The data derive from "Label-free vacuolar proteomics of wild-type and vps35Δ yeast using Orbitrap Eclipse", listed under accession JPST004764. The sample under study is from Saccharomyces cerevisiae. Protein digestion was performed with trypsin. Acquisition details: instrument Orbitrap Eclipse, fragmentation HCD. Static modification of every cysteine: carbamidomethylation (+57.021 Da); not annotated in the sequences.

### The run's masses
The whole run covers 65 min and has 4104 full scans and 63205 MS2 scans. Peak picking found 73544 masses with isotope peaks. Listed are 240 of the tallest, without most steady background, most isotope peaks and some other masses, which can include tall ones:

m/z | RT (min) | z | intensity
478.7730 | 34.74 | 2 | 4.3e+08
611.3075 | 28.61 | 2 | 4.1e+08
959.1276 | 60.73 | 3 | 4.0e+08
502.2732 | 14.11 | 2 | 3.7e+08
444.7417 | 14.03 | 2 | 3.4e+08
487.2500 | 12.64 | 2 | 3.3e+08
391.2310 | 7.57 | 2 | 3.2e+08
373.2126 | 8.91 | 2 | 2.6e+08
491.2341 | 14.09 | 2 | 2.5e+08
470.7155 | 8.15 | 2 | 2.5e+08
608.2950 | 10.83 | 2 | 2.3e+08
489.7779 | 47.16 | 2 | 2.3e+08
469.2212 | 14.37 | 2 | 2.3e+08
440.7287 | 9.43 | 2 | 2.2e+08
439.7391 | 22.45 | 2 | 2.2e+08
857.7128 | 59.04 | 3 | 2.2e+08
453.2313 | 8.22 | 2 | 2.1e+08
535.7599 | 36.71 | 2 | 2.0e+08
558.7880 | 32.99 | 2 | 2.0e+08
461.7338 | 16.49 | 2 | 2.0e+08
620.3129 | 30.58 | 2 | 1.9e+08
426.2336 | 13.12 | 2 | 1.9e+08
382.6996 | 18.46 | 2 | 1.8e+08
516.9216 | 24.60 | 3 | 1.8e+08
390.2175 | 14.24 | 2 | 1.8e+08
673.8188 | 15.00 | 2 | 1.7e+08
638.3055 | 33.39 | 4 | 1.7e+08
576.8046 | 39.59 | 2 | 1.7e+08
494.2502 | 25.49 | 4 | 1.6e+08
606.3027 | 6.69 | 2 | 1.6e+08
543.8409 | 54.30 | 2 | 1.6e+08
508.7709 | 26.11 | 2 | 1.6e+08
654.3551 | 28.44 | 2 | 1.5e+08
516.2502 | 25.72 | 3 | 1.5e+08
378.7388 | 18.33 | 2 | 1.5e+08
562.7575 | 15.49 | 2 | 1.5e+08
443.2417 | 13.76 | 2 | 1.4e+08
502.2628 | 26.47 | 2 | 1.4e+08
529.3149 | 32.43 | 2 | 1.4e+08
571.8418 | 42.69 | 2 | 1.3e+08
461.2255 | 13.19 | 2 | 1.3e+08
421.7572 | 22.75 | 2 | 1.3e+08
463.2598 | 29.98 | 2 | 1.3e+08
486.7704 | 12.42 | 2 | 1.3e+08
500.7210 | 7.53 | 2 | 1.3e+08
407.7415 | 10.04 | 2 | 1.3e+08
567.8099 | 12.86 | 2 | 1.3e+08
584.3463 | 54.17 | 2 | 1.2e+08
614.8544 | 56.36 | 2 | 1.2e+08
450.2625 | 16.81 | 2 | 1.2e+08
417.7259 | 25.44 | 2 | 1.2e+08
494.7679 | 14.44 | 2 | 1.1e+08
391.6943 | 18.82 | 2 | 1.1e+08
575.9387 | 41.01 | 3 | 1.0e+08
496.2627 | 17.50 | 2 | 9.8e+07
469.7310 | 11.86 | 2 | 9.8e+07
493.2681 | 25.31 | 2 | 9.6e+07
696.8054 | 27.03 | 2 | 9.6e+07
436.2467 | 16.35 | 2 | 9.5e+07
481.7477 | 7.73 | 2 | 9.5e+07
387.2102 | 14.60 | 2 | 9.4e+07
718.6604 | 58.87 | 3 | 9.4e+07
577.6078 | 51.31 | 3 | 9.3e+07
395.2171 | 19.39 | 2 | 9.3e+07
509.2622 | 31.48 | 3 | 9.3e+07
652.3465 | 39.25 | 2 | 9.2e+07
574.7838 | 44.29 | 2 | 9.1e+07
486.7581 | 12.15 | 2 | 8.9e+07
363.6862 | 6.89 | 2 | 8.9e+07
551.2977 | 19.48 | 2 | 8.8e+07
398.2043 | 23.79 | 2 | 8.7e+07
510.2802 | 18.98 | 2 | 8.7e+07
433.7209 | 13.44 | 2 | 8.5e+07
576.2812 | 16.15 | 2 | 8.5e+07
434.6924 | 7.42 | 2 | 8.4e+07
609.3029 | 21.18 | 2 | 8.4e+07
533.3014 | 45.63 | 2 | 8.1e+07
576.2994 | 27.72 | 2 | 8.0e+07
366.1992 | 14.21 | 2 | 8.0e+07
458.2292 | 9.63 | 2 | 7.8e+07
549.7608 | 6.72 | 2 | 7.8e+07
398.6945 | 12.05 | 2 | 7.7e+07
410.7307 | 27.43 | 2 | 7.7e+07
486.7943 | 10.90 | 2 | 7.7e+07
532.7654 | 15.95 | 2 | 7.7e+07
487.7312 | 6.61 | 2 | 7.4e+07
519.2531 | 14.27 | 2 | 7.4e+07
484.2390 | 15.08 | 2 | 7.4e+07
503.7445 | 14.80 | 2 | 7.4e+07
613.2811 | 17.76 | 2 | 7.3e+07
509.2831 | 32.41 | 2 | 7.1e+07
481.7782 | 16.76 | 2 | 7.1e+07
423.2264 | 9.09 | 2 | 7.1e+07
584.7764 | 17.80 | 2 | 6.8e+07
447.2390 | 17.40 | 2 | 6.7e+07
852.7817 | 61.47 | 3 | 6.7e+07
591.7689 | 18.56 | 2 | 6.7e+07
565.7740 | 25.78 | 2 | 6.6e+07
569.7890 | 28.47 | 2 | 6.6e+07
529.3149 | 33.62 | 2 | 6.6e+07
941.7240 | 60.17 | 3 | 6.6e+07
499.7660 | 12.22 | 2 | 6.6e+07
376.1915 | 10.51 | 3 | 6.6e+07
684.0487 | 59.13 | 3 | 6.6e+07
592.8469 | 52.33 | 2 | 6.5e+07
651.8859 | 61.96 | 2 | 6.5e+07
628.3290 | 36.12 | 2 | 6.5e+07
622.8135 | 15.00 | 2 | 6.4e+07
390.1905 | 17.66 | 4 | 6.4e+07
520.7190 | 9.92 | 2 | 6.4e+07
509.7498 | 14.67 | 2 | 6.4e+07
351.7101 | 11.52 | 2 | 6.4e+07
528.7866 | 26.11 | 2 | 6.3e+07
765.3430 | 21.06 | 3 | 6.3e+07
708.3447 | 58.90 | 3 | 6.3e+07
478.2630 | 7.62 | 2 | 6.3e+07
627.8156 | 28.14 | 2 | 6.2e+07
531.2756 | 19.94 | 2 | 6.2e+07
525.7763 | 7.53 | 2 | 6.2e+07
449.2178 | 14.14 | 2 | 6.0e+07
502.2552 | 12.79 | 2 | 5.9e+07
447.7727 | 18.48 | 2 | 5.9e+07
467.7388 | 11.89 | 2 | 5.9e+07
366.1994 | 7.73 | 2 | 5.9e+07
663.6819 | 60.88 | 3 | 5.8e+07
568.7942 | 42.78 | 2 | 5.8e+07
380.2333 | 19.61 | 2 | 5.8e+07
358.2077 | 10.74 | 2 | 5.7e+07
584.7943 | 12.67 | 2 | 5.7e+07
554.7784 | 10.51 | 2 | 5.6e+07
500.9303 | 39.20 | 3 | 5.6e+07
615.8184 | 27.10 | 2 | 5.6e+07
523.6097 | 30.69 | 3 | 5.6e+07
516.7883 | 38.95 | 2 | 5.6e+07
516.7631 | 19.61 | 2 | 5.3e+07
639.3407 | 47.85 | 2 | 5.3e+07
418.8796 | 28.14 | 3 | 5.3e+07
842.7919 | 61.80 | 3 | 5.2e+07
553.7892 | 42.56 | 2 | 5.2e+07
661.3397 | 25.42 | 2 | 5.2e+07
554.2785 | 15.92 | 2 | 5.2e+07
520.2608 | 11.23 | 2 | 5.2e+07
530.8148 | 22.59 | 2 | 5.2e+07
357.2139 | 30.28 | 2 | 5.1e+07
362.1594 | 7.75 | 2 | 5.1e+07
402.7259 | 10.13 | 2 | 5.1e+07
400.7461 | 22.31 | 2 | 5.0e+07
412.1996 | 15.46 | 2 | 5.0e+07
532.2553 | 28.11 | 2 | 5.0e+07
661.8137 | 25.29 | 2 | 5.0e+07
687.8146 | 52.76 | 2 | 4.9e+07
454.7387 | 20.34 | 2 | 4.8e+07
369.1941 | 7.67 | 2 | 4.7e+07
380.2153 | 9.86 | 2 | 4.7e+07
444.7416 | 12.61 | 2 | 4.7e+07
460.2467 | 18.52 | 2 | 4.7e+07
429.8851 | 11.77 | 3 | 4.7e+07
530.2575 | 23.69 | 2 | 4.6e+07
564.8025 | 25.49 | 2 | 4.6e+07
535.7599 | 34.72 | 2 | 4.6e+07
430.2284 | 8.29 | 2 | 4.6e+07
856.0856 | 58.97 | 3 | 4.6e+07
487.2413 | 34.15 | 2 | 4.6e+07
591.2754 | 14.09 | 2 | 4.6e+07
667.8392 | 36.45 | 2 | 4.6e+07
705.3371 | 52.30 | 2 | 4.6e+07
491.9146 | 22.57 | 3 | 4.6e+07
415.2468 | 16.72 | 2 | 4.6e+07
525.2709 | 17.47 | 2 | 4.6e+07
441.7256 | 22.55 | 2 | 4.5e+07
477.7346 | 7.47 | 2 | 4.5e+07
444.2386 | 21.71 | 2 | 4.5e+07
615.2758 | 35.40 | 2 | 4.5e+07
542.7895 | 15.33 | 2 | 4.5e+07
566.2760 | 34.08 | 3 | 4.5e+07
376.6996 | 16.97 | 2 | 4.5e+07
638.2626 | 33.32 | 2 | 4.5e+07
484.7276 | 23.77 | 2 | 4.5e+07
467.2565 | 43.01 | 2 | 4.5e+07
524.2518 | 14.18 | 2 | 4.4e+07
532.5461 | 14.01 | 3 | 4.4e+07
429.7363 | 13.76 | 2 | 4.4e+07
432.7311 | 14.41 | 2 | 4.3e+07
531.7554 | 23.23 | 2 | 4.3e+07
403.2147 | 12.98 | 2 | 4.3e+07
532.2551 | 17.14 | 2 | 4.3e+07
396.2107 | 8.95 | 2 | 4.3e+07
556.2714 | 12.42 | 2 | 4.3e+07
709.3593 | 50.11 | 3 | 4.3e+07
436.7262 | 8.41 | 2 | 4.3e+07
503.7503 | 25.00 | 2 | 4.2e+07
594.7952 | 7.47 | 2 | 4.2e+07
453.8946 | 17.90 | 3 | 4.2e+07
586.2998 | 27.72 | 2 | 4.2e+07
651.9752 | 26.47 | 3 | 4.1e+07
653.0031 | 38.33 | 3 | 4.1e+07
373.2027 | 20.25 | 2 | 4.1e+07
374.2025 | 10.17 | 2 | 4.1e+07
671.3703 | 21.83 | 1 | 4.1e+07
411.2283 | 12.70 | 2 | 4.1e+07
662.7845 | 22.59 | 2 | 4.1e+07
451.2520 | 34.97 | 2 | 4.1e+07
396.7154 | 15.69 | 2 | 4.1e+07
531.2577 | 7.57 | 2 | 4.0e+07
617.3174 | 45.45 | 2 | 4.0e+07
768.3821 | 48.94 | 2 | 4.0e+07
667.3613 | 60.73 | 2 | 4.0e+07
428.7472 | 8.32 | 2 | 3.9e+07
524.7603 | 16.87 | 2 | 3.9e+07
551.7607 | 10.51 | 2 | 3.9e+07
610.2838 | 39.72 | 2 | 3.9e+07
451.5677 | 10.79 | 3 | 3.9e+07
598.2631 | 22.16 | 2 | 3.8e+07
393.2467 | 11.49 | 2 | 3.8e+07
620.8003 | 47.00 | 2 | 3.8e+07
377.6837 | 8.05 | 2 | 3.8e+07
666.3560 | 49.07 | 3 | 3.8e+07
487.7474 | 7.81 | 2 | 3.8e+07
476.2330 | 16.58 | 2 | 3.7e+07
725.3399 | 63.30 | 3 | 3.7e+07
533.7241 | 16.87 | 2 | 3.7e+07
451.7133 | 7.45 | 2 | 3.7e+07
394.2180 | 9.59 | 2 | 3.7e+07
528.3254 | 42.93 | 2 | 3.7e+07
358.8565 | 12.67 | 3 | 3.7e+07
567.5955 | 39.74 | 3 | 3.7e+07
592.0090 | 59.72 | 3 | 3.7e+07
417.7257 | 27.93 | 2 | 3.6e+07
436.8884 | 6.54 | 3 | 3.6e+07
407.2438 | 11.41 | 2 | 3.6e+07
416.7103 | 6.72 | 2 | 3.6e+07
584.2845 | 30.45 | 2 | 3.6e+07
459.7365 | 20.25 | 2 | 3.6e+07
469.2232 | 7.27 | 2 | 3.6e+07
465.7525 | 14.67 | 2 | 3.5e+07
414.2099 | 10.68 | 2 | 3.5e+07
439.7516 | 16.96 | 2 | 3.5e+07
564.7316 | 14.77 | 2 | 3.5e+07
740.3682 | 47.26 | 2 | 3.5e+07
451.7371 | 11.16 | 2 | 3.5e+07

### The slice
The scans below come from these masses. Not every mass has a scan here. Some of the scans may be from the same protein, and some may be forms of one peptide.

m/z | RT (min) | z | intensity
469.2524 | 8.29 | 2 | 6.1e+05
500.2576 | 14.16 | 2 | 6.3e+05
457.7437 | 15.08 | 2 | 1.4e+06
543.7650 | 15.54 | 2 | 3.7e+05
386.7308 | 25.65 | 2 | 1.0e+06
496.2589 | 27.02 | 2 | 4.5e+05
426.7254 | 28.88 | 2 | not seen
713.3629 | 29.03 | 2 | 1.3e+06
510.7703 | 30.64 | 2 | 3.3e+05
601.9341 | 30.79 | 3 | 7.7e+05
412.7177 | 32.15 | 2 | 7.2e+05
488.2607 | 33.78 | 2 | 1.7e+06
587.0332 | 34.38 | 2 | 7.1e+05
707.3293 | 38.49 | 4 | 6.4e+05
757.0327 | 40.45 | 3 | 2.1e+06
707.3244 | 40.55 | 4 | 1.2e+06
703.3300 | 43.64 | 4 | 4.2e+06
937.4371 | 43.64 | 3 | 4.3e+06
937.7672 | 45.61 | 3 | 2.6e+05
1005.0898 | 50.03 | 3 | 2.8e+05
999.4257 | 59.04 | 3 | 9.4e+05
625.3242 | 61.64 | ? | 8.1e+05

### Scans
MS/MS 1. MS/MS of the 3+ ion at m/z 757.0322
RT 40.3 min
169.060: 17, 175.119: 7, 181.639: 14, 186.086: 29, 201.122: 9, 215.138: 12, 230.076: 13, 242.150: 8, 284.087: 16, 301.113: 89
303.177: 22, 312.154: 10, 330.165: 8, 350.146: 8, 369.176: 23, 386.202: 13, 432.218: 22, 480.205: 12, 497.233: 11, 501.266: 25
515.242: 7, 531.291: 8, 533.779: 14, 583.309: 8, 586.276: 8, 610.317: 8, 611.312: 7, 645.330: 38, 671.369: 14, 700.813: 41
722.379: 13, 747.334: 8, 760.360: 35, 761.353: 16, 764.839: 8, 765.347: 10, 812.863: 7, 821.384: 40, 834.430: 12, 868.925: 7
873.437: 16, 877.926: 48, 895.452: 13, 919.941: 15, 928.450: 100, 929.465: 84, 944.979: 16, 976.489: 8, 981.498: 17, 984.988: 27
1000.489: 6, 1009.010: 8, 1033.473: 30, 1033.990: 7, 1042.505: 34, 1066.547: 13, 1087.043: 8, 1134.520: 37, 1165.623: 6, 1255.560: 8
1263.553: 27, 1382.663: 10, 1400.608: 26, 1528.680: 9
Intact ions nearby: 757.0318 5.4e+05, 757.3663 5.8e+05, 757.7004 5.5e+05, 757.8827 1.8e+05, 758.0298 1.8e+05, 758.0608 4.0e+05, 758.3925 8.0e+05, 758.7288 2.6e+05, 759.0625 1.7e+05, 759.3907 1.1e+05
Peaks accounted for:
m/z 169.060: b2-17
m/z 175.119: y1
m/z 186.086: b2
m/z 215.138: LT internal
m/z 230.076: ND internal
m/z 242.150: IQ internal
m/z 284.087: b3-17
m/z 301.113: b3
m/z 303.177: y2
m/z 312.154: DLT-18 internal
m/z 330.165: DLT internal
m/z 432.218: y3
m/z 497.233: b5-18
m/z 515.242: b5
m/z 531.291: y4
m/z 610.317: b6-18
m/z 645.330: y5
m/z 700.813: y11^2+
m/z 760.360: y6
m/z 764.839: y12^2+
m/z 765.347: y12^2+ isotope
m/z 812.863: y13-17^2+
m/z 821.384: y13^2+
m/z 868.925: y14-18^2+
m/z 873.437: y7
m/z 877.926: y14^2+
m/z 919.941: y15-17^2+
m/z 928.450: y15^2+
m/z 976.489: y16-17^2+
m/z 984.988: y16^2+
m/z 1033.473: y8
m/z 1033.990: y17-17^2+
m/z 1042.505: y17^2+
m/z 1134.520: y9
m/z 1263.553: y10
m/z 1400.608: y11
m/z 1528.680: y12
Candidate: ANDLTIIQHETCLDNVEQR, very high
From: ER membrane protein complex subunit 3 (EMC3, P36039)

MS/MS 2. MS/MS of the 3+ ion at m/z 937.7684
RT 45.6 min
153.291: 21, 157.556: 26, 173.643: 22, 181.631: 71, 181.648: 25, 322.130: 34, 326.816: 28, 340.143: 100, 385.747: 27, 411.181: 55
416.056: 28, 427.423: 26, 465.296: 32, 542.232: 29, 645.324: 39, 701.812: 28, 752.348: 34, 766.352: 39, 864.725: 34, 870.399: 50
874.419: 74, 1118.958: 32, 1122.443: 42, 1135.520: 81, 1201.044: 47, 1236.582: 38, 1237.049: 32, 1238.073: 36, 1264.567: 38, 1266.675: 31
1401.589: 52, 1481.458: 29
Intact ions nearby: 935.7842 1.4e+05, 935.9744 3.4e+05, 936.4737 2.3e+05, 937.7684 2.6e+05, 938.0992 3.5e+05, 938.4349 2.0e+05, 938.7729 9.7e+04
Peaks accounted for:
m/z 322.130: b3-18
m/z 340.143: b3
m/z 411.181: b4
m/z 542.232: b5
m/z 874.419: y7
m/z 1135.520: y9
m/z 1201.044: y20^2+
m/z 1236.582: y21^2+
m/z 1264.567: y10
m/z 1401.589: y11
Candidate: AMHAMANDLTIIQHETCLDN(+0.98)VEQR, very low; AMHAMANDLTIIQHETCLDNVEQ(+0.98)R, very low
The peaks do not settle the modification site.
From: ER membrane protein complex subunit 3 (EMC3, P36039), if the peptide is right

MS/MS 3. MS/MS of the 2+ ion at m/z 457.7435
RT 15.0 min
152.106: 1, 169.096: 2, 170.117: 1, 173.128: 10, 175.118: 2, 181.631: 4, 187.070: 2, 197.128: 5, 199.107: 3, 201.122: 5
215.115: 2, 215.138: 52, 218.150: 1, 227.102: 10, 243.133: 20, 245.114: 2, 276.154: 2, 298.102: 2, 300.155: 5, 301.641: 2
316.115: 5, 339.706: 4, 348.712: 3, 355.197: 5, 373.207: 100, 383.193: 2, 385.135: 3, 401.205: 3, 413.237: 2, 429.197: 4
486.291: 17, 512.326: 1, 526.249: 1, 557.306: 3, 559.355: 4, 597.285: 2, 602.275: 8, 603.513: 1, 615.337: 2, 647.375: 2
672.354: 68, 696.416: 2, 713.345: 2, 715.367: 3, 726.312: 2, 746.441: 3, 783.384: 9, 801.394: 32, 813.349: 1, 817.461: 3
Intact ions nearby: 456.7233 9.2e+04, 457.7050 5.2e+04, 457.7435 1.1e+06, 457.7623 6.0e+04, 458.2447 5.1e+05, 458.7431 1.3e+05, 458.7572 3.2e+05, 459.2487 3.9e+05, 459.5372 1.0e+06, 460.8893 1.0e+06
Peaks accounted for:
m/z 187.070: EG internal
m/z 199.107: PE-28 internal
m/z 215.138: a2
m/z 227.102: PE internal
m/z 243.133: b2
m/z 276.154: y2
m/z 298.102: EGE-18 internal
m/z 300.155: b3
m/z 316.115: EGE internal
m/z 355.197: y3-18
m/z 373.207: y3
m/z 401.205: y7^2+
m/z 429.197: b4
m/z 486.291: y4
m/z 615.337: y5
m/z 672.354: y6
m/z 783.384: y7-18
m/z 801.394: y7
Candidate: LEGEIPEK, very high
From: Glycerol-1-phosphate phosphohydrolase 1 (GPP1, P41277)

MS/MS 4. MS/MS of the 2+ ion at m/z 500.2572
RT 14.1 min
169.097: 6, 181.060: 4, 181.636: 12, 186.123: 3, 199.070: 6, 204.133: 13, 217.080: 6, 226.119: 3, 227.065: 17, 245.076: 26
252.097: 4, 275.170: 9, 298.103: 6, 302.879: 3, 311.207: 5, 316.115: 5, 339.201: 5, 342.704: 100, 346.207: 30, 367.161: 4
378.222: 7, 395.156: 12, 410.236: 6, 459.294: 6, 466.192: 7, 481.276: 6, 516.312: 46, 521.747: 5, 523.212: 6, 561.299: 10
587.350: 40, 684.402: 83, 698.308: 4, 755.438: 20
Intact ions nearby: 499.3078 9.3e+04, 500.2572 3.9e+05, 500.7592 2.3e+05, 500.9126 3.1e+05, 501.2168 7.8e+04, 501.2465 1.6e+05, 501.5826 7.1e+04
Peaks accounted for:
m/z 169.097: AP internal
m/z 186.123: y2-18
m/z 204.133: y2
m/z 217.080: a2
m/z 226.119: PAG internal
m/z 227.065: b2-18
m/z 245.076: b2
m/z 275.170: y3
m/z 298.103: b3-18
m/z 316.115: b3
m/z 339.201: PAGI internal
m/z 342.704: y8^2+
m/z 346.207: y4
m/z 378.222: y9^2+
m/z 395.156: b4-18
m/z 410.236: PAGIA internal
m/z 459.294: y5
m/z 466.192: b5-18
m/z 481.276: PAGIAA internal
m/z 516.312: y6
m/z 523.212: b6-18
m/z 587.350: y7
m/z 684.402: y8
m/z 755.438: y9
Candidate: EDAPAGIAAGK, very high
From: Glycerol-1-phosphate phosphohydrolase 1 (GPP1, P41277) (or a close relative)

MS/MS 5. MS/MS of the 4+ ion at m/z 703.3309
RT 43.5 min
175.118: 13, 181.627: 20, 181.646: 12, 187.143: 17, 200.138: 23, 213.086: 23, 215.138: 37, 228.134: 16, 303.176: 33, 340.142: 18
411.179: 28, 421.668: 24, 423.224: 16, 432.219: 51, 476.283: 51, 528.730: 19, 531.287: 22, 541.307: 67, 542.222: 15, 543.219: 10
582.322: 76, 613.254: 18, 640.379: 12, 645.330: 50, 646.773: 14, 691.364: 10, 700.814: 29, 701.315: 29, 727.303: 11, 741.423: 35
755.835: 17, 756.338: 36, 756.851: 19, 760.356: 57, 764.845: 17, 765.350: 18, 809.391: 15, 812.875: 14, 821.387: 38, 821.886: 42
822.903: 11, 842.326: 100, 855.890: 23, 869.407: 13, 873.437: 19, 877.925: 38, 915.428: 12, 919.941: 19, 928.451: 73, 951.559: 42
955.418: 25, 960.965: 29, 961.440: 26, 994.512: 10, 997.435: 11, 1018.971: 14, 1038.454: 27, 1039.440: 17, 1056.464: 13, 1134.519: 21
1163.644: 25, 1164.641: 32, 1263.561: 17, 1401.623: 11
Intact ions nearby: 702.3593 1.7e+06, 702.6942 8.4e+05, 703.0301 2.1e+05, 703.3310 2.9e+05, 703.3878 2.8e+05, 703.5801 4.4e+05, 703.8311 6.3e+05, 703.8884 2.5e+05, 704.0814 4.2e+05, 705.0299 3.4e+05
Relative to scan 1, this peptide measures about 541.22 Da heavier. Recurring here: scan 1's y7, y9, y10, y11^2+, y12^2+, y13^2+, y14^2+ and y15^2+. Moved by the same mass: that scan's b2 to 727.303 (b7 here), b3 to 842.326 (b8 here), b5 to 1056.464 (b10 here).
Peaks accounted for:
m/z 175.118: y1
m/z 187.143: LT-28 internal
m/z 215.138: LT internal
m/z 303.176: y2
m/z 340.142: b3
m/z 411.179: b4
m/z 421.668: b8^2+
m/z 432.219: y3
m/z 528.730: b10^2+
m/z 531.287: y4
m/z 542.222: b5
m/z 613.254: b6
m/z 645.330: y5
m/z 700.814: y11^2+
m/z 701.315: y11^2+ isotope
m/z 727.303: b7
m/z 755.835: y12-18^2+
m/z 756.338: y12-17^2+
m/z 760.356: y6
m/z 764.845: y12^2+
m/z 765.350: y12^2+ isotope
m/z 812.875: y13-17^2+
m/z 821.387: y13^2+
m/z 821.886: y13^2+ isotope
m/z 842.326: b8
m/z 869.407: y14-17^2+
m/z 873.437: y7
m/z 877.925: y14^2+
m/z 919.941: y15-17^2+
m/z 928.451: y15^2+
m/z 955.418: b9
m/z 1038.454: b10-18
m/z 1039.440: b10-17
m/z 1056.464: b10
m/z 1134.519: y9
m/z 1263.561: y10
Candidate: AMHAMANDLTIIQHETCLDNVEQR, very high
From: ER membrane protein complex subunit 3 (EMC3, P36039)

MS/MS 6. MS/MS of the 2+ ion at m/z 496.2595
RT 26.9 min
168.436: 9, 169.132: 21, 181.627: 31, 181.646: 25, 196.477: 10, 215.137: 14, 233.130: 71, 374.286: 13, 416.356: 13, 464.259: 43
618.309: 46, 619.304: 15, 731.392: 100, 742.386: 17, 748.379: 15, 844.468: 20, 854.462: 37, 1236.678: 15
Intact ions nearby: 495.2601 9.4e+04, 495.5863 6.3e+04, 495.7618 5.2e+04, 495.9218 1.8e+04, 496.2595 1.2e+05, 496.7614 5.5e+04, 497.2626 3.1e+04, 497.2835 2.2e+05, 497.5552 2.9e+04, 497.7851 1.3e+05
Peaks accounted for:
m/z 233.130: a2
m/z 464.259: prec-64^2+
m/z 618.309: y5
m/z 731.392: y6
m/z 844.468: y7
Candidate: M(+15.99)LLDDQLK, high
From: ER membrane protein complex subunit 3 (EMC3, P36039)

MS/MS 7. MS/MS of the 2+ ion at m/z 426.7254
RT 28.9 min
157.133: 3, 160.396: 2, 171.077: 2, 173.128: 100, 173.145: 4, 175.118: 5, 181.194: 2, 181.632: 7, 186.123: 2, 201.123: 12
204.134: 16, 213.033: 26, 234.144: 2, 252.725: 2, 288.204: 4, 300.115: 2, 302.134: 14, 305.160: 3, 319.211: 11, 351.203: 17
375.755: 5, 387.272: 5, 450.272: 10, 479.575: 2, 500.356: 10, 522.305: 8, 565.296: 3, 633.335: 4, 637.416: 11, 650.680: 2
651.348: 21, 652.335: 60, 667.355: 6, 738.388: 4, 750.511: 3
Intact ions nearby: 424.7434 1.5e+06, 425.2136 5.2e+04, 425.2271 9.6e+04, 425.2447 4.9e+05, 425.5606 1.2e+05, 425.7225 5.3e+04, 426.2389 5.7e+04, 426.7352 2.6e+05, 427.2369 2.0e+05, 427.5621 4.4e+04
Peaks accounted for:
m/z 173.128: a2
m/z 186.123: y2-18
m/z 201.123: b2
m/z 204.134: y2
m/z 302.134: SDV internal
m/z 351.203: y3
m/z 450.272: y4
m/z 565.296: y5
m/z 652.335: y6
Candidate: SISDVFGK, very high
From: Heat shock protein homolog SSE2 (SSE2, P32590)

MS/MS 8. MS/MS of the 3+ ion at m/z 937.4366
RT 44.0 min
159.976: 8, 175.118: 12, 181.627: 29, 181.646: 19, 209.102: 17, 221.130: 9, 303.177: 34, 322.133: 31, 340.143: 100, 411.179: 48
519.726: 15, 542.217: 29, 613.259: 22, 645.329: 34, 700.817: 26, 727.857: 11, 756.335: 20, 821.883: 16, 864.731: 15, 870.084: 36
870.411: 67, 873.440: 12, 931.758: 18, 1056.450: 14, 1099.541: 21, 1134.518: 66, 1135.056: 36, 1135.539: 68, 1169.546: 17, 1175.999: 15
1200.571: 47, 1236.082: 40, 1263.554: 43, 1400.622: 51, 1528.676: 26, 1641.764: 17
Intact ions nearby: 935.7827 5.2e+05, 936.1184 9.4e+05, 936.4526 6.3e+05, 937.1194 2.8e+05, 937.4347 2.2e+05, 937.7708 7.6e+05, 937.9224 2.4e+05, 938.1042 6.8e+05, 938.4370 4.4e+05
Same neutral mass as scan 5, at another charge and at about the same time. The peaks in common include scan 5's b10, y1, y2, y5, y7, y9, y10 and y11^2+.
Peaks accounted for:
m/z 175.118: y1
m/z 209.102: HA internal
m/z 303.177: y2
m/z 322.133: b3-18
m/z 340.143: b3
m/z 411.179: b4
m/z 519.726: b10-18^2+
m/z 542.217: b5
m/z 613.259: b6
m/z 645.329: y5
m/z 700.817: y11^2+
m/z 756.335: y12-17^2+
m/z 870.084: y22^3+
m/z 870.411: y22^3+ isotope
m/z 873.440: y7
m/z 931.758: prec-17^3+
m/z 1056.450: b10
m/z 1099.541: y18^2+
m/z 1134.518: y9
m/z 1135.056: y19^2+
m/z 1169.546: b11
m/z 1200.571: y20^2+
m/z 1236.082: y21^2+
m/z 1263.554: y10
m/z 1400.622: y11
m/z 1528.676: y12
m/z 1641.764: y13
Candidate: AMHAMANDLTIIQHETCLDNVEQR, very high
From: ER membrane protein complex subunit 3 (EMC3, P36039)

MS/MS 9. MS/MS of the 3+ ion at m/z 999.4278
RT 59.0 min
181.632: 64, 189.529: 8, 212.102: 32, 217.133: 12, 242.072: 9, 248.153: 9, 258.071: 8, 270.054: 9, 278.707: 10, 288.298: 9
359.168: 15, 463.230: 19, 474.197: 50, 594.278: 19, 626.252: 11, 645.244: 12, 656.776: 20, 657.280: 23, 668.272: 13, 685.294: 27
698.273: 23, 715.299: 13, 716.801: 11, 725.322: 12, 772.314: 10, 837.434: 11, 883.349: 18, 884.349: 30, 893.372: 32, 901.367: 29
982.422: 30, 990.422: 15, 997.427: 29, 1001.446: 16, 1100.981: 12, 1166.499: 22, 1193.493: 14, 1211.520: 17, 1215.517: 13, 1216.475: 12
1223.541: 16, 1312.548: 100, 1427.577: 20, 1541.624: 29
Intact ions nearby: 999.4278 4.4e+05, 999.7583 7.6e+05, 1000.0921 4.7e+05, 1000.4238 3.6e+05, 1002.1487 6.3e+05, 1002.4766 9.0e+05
Peaks accounted for:
m/z 212.102: PN internal
m/z 359.168: NPF internal
m/z 463.230: y4
m/z 474.197: PFND internal
m/z 594.278: y5
m/z 626.252: b6-18
m/z 656.776: y12^2+
m/z 657.280: y12^2+ isotope
m/z 685.294: PNPFND internal
m/z 698.273: b7-17
m/z 715.299: b7
m/z 725.322: y6
m/z 772.314: b8
m/z 883.349: b9-18
m/z 884.349: b9-17
m/z 893.372: y16^2+
m/z 901.367: b9
m/z 982.422: b10-18
m/z 990.422: y18-17^2+
m/z 997.427: y9
m/z 1211.520: b12
m/z 1215.517: y11
m/z 1312.548: y12
m/z 1427.577: y13
m/z 1541.624: y14
Candidate: QQDGSQAGEVPNPFNDPSMSNAMMNMAK, high
From: ER membrane protein complex subunit 3 (EMC3, P36039)

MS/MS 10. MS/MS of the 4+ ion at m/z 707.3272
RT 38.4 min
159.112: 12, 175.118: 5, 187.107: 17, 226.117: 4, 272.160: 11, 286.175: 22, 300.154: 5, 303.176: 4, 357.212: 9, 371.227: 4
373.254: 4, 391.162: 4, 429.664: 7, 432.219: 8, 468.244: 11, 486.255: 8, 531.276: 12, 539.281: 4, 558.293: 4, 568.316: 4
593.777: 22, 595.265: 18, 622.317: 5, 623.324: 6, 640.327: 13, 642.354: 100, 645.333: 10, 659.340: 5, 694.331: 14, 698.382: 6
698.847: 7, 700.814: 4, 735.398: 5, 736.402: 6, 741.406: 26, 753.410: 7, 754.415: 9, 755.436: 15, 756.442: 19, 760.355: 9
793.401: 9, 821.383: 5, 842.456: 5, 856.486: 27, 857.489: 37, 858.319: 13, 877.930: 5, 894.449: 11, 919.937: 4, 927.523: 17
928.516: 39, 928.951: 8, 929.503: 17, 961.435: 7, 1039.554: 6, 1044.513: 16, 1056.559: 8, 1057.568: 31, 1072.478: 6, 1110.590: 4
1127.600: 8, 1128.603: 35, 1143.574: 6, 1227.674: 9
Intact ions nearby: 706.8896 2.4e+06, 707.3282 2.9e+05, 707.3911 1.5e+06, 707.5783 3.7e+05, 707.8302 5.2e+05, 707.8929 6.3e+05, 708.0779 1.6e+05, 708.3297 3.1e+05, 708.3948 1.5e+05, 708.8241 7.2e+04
Compared with scan 5, the neutral mass is about 15.99 Da heavier. The peaks in common include scan 5's y1, y2, y3, y5, y6, y11^2+, y13^2+ and y14^2+. Shifted by that mass, divided by the ion's charge: that scan's b8 to 858.319, b8^2+ to 429.664.
Peaks accounted for:
m/z 175.118: y1
m/z 303.176: y2
m/z 429.664: b8^2+
m/z 432.219: y3
m/z 645.333: y5
m/z 700.814: y11^2+
m/z 760.355: y6
m/z 821.383: y13^2+
m/z 858.319: b8
m/z 877.930: y14^2+
m/z 919.937: y15-17^2+
Candidate: AMHAM(+15.99)ANDLTIIQHETCLDNVEQR, low; AM(+15.99)HAMANDLTIIQHETCLDNVEQR, very low
The peaks do not settle the modification site.
From: ER membrane protein complex subunit 3 (EMC3, P36039)
Probable co-eluting peptide: SVVAEATIPGDVVR [z=2] - b2 187.107, b3 286.175, b4 357.212, y3 373.254, b5 486.255, y6 642.354, y7 755.436, y8 856.486, y9 927.523, y10 1056.559, y11 1127.600

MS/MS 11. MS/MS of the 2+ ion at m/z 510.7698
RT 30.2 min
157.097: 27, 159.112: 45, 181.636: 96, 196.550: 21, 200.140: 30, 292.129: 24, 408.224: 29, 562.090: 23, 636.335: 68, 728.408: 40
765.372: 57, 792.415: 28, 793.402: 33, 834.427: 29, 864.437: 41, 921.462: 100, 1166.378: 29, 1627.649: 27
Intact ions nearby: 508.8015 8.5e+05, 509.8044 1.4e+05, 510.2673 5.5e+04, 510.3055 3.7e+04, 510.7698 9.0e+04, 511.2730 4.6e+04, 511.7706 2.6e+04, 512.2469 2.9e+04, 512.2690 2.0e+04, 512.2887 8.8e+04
Peaks accounted for:
m/z 157.097: b2
m/z 408.224: y4
m/z 636.335: y6
m/z 765.372: y7
m/z 864.437: y8
m/z 921.462: y9
Candidate: VGVEVEFGGK, very high
From: Heat shock protein homolog SSE2 (SSE2, P32590)

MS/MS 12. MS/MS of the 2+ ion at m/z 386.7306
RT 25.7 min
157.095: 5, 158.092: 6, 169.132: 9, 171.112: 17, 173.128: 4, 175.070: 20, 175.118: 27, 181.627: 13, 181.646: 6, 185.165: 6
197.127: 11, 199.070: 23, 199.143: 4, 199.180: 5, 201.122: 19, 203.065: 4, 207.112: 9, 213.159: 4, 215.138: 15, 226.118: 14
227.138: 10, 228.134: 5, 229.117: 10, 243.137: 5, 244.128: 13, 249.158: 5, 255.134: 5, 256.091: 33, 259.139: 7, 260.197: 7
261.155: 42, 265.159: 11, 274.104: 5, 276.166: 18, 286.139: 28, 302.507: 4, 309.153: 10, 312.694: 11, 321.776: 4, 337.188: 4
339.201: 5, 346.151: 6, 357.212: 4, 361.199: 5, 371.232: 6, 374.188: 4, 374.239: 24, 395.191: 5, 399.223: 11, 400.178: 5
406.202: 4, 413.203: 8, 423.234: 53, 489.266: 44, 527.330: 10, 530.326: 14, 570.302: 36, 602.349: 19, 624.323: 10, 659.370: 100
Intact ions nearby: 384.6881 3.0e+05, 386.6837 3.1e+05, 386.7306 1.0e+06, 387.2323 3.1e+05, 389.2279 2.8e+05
Peaks accounted for:
m/z 171.112: b2
m/z 244.128: y2-17
m/z 261.155: y2
m/z 286.139: GID internal
m/z 357.212: y3-17
m/z 374.239: y3
m/z 399.223: b4
m/z 489.266: y4
m/z 602.349: y5
m/z 659.370: y6
Candidate: LGIDLNK, very high
From: 3-ketoacyl-CoA thiolase, peroxisomal (POT1, P27796)

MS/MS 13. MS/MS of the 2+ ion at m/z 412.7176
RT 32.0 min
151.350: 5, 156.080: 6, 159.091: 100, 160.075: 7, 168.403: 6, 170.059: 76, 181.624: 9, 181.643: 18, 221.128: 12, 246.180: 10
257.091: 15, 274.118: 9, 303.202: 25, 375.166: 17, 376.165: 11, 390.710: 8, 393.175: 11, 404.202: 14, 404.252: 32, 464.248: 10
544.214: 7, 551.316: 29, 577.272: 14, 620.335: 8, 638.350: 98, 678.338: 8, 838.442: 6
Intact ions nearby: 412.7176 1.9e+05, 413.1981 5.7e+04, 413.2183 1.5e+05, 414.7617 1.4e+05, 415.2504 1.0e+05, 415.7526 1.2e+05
Peaks accounted for:
m/z 159.091: immonium W
m/z 246.180: y2
m/z 274.118: b2
m/z 303.202: y3
m/z 393.175: SFTG internal
m/z 404.202: prec-17^2+
m/z 404.252: y4
m/z 551.316: y5
m/z 620.335: y6-18
m/z 638.350: y6
Candidate: WSFTGVK, very high
From: Heat shock protein homolog SSE2 (SSE2, P32590)

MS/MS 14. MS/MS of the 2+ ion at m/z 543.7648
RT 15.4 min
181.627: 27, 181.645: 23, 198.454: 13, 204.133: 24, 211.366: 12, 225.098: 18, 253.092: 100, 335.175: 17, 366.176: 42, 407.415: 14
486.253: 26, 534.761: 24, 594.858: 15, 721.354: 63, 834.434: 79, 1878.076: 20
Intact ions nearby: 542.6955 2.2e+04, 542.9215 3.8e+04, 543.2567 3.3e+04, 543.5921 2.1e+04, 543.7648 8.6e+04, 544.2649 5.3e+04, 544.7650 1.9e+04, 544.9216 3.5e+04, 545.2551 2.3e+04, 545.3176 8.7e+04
Peaks accounted for:
m/z 204.133: y2
m/z 225.098: a2
m/z 253.092: b2
m/z 335.175: y3
m/z 366.176: b3
m/z 486.253: y9^2+
m/z 534.761: prec-18^2+
m/z 721.354: y7
m/z 834.434: y8
Candidate: DHLVESAMGK, very high
From: 3-ketoacyl-CoA thiolase, peroxisomal (POT1, P27796)

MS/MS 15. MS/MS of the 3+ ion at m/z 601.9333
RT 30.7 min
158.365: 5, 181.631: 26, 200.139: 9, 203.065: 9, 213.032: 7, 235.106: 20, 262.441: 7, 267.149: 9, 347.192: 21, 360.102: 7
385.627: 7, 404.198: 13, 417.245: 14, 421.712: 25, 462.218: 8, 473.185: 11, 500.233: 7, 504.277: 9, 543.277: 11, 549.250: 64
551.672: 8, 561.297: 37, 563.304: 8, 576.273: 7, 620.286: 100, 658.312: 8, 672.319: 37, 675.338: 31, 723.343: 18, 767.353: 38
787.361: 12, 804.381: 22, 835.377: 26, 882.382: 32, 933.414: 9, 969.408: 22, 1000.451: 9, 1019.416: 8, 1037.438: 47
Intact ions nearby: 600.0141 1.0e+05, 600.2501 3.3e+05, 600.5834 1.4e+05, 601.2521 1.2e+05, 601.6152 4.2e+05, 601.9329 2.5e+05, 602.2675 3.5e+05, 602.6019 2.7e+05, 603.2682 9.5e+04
Peaks accounted for:
m/z 200.139: b2
m/z 203.065: SD internal
m/z 347.192: y3
m/z 360.102: DDE internal
m/z 462.218: y4
m/z 473.185: LDDE internal
m/z 543.277: b5
m/z 549.250: y5
m/z 620.286: y6
m/z 672.319: b6
m/z 767.353: y7
m/z 835.377: b7
m/z 882.382: y8
m/z 969.408: y9
m/z 1037.438: b9
Candidate: AKLDDEYSDFASDAEK, very high
From: Heat shock protein homolog SSE2 (SSE2, P32590)

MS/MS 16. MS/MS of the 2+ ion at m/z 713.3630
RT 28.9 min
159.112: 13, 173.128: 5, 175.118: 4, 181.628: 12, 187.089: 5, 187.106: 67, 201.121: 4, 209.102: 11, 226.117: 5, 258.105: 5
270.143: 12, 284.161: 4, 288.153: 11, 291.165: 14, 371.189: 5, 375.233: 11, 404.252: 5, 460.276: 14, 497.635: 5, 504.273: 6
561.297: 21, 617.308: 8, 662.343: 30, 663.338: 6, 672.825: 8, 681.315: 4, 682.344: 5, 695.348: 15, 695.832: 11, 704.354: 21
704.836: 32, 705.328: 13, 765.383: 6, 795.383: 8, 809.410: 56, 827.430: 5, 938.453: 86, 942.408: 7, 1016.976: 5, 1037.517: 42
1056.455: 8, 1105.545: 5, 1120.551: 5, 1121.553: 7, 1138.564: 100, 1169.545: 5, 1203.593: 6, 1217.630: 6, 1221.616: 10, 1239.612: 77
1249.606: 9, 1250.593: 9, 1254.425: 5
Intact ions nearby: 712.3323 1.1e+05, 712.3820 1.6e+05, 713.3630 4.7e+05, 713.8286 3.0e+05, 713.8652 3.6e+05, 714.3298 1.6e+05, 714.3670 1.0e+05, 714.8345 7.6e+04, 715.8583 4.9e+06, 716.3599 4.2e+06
Peaks accounted for: -
Candidate: no peptide assigned

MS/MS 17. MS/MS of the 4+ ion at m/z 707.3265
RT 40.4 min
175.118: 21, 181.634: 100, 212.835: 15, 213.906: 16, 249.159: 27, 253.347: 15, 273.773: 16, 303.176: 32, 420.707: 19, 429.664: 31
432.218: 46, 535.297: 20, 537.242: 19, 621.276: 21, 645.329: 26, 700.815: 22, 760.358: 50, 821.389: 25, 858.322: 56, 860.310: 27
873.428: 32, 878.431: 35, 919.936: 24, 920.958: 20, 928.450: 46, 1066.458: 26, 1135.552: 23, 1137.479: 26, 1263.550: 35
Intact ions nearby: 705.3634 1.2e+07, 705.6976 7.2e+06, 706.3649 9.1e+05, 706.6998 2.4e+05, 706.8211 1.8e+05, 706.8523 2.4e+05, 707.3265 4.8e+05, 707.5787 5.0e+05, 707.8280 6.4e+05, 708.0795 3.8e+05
Compared with scan 5, this peptide measures about 15.98 Da heavier. Recurring here: that scan's y2, y3, y5, y6, y10, y11^2+, y13^2+ and y15^2+. Moved by the same mass, divided by the ion's charge: scan 5's b8 to 858.322, b8^2+ to 429.664.
Peaks accounted for:
m/z 175.118: y1
m/z 303.176: y2
m/z 429.664: b8^2+
m/z 432.218: y3
m/z 645.329: y5
m/z 700.815: y11^2+
m/z 760.358: y6
m/z 821.389: y13^2+
m/z 858.322: b8
m/z 919.936: y15-17^2+
m/z 928.450: y15^2+
m/z 1263.550: y10
Candidate: AMHAM(+15.99)ANDLTIIQHETCLDNVEQR, low; AM(+15.99)HAMANDLTIIQHETCLDNVEQR, very low
The peaks do not settle the modification site.
From: ER membrane protein complex subunit 3 (EMC3, P36039)

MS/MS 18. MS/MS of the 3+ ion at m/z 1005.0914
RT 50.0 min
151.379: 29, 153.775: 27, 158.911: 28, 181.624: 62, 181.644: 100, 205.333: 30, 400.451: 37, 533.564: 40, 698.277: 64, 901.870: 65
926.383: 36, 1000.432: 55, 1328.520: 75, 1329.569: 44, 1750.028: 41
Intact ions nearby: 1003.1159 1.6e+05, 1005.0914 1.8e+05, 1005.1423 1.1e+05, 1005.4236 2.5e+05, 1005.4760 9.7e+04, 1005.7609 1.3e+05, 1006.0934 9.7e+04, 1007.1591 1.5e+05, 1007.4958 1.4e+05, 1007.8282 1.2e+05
Peaks accounted for:
m/z 698.277: b7-17
m/z 926.383: y8
m/z 1000.432: b10
m/z 1328.520: y12
Candidate: QQDGSQAGEVPNPFNDPSMSNAM(+15.99)MNMAK at M+1, very low; QQDGSQAGEVPNPFNDPSMSNAMM(+15.99)NMAK at M+1, very low; QQDGSQAGEVPNPFNDPSMSNAMMNM(+15.99)AK at M+1, very low
The peaks do not settle the modification site.
From: ER membrane protein complex subunit 3 (EMC3, P36039), if the peptide is right

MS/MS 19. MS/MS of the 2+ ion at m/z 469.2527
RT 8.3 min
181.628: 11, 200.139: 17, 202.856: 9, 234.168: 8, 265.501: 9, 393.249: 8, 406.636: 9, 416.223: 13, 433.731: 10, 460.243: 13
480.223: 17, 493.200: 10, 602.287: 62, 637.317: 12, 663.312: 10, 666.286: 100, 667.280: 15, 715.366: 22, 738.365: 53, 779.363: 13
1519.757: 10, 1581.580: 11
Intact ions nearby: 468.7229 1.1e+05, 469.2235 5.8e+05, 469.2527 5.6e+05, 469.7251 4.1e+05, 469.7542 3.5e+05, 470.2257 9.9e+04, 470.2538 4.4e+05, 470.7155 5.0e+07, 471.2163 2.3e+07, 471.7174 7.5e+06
Peaks accounted for:
m/z 200.139: b2
m/z 393.249: y3
m/z 433.731: y7^2+
m/z 460.243: prec-18^2+
m/z 637.317: y5
m/z 738.365: y6
Candidate: AKTEDFVK, very high
From: Myosin light chain 1 (MLC1, P53141)

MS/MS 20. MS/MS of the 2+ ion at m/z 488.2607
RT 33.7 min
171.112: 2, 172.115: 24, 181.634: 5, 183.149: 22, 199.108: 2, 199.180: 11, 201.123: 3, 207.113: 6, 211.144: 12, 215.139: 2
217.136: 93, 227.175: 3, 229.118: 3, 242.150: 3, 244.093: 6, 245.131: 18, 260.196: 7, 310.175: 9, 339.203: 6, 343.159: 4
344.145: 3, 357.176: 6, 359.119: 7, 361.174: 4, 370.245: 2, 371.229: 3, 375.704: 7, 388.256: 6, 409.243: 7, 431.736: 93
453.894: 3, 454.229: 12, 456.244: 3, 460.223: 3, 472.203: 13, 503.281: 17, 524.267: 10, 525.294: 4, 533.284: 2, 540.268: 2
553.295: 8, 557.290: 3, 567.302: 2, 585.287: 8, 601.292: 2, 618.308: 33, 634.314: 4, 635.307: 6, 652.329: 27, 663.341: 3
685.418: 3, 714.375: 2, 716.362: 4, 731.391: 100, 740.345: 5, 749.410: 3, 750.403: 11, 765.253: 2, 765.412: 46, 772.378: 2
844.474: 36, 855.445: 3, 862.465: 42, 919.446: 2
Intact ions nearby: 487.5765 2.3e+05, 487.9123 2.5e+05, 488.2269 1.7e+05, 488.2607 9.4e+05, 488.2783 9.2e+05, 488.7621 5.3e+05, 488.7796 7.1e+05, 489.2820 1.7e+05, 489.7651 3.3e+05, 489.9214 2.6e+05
Compared with scan 6, the neutral mass is about 16.00 Da lighter. Shared peaks include that scan's y5, y6 and y7.
Peaks accounted for:
m/z 217.136: a2
m/z 245.131: b2
m/z 260.196: y2
m/z 344.145: LDD internal
m/z 357.176: DQL internal
m/z 359.119: DDQ internal
m/z 370.245: y3-18
m/z 371.229: y3-17
m/z 388.256: y3
m/z 472.203: LDDQ internal
m/z 503.281: y4
m/z 618.308: y5
m/z 731.391: y6
m/z 844.474: y7
Candidate: MLLDDQLK, very high
From: ER membrane protein complex subunit 3 (EMC3, P36039)

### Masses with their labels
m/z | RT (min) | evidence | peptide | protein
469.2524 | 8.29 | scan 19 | AKTEDFVK | MLC1
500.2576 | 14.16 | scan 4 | EDAPAGIAAGK | GPP1 (or a close relative)
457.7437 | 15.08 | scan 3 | LEGEIPEK | GPP1
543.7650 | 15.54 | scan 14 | DHLVESAMGK | POT1
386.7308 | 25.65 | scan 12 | LGIDLNK | POT1
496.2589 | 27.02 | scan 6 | M(+15.99)LLDDQLK | EMC3
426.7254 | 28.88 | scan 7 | SISDVFGK | SSE2
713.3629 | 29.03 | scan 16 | unknown | -
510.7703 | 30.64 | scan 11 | VGVEVEFGGK | SSE2
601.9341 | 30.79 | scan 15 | AKLDDEYSDFASDAEK | SSE2
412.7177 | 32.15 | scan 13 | WSFTGVK | SSE2
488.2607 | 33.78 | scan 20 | MLLDDQLK | EMC3
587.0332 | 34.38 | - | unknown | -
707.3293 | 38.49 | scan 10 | AMHAM(+15.99)ANDLTIIQHETCLDNVEQR (site uncertain) | EMC3
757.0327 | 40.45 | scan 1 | ANDLTIIQHETCLDNVEQR | EMC3
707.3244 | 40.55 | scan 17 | AMHAM(+15.99)ANDLTIIQHETCLDNVEQR (site uncertain) | EMC3
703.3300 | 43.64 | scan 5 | AMHAMANDLTIIQHETCLDNVEQR | EMC3
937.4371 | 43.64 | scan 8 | AMHAMANDLTIIQHETCLDNVEQR | EMC3
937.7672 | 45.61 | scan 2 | AMHAMANDLTIIQHETCLDN(+0.98)VEQR (only a guess) | EMC3, if the peptide is right
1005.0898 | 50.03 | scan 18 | QQDGSQAGEVPNPFNDPSMSNAM(+15.99)MNMAK at M+1 (only a guess) | EMC3, if the peptide is right
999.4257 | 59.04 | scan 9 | QQDGSQAGEVPNPFNDPSMSNAMMNMAK | EMC3
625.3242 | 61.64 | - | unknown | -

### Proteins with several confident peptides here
- Scans 1, 5, 6, 8, 9, 10, 17 and 20: 4 peptides of ER membrane protein complex subunit 3 (EMC3, P36039). These scans cover residues 1-8, 93-120 and 224-247 of its 253 residues. Scans 2 and 18 may belong here too.
- Scans 3 and 4: 2 peptides of Glycerol-1-phosphate phosphohydrolase 1 (GPP1, P41277). These scans cover residues 78-85 and 178-188 of its 250 residues. 1 of the peptides could also come from a close relative.
- Scans 7, 11, 13 and 15: 4 peptides of Heat shock protein homolog SSE2 (SSE2, P32590). These scans cover residues 100-109, 353-360, 462-468 and 583-598 of its 693 residues.
- Scans 12 and 14: 2 peptides of 3-ketoacyl-CoA thiolase, peroxisomal (POT1, P27796). These scans cover residues 10-19 and 357-363 of its 417 residues.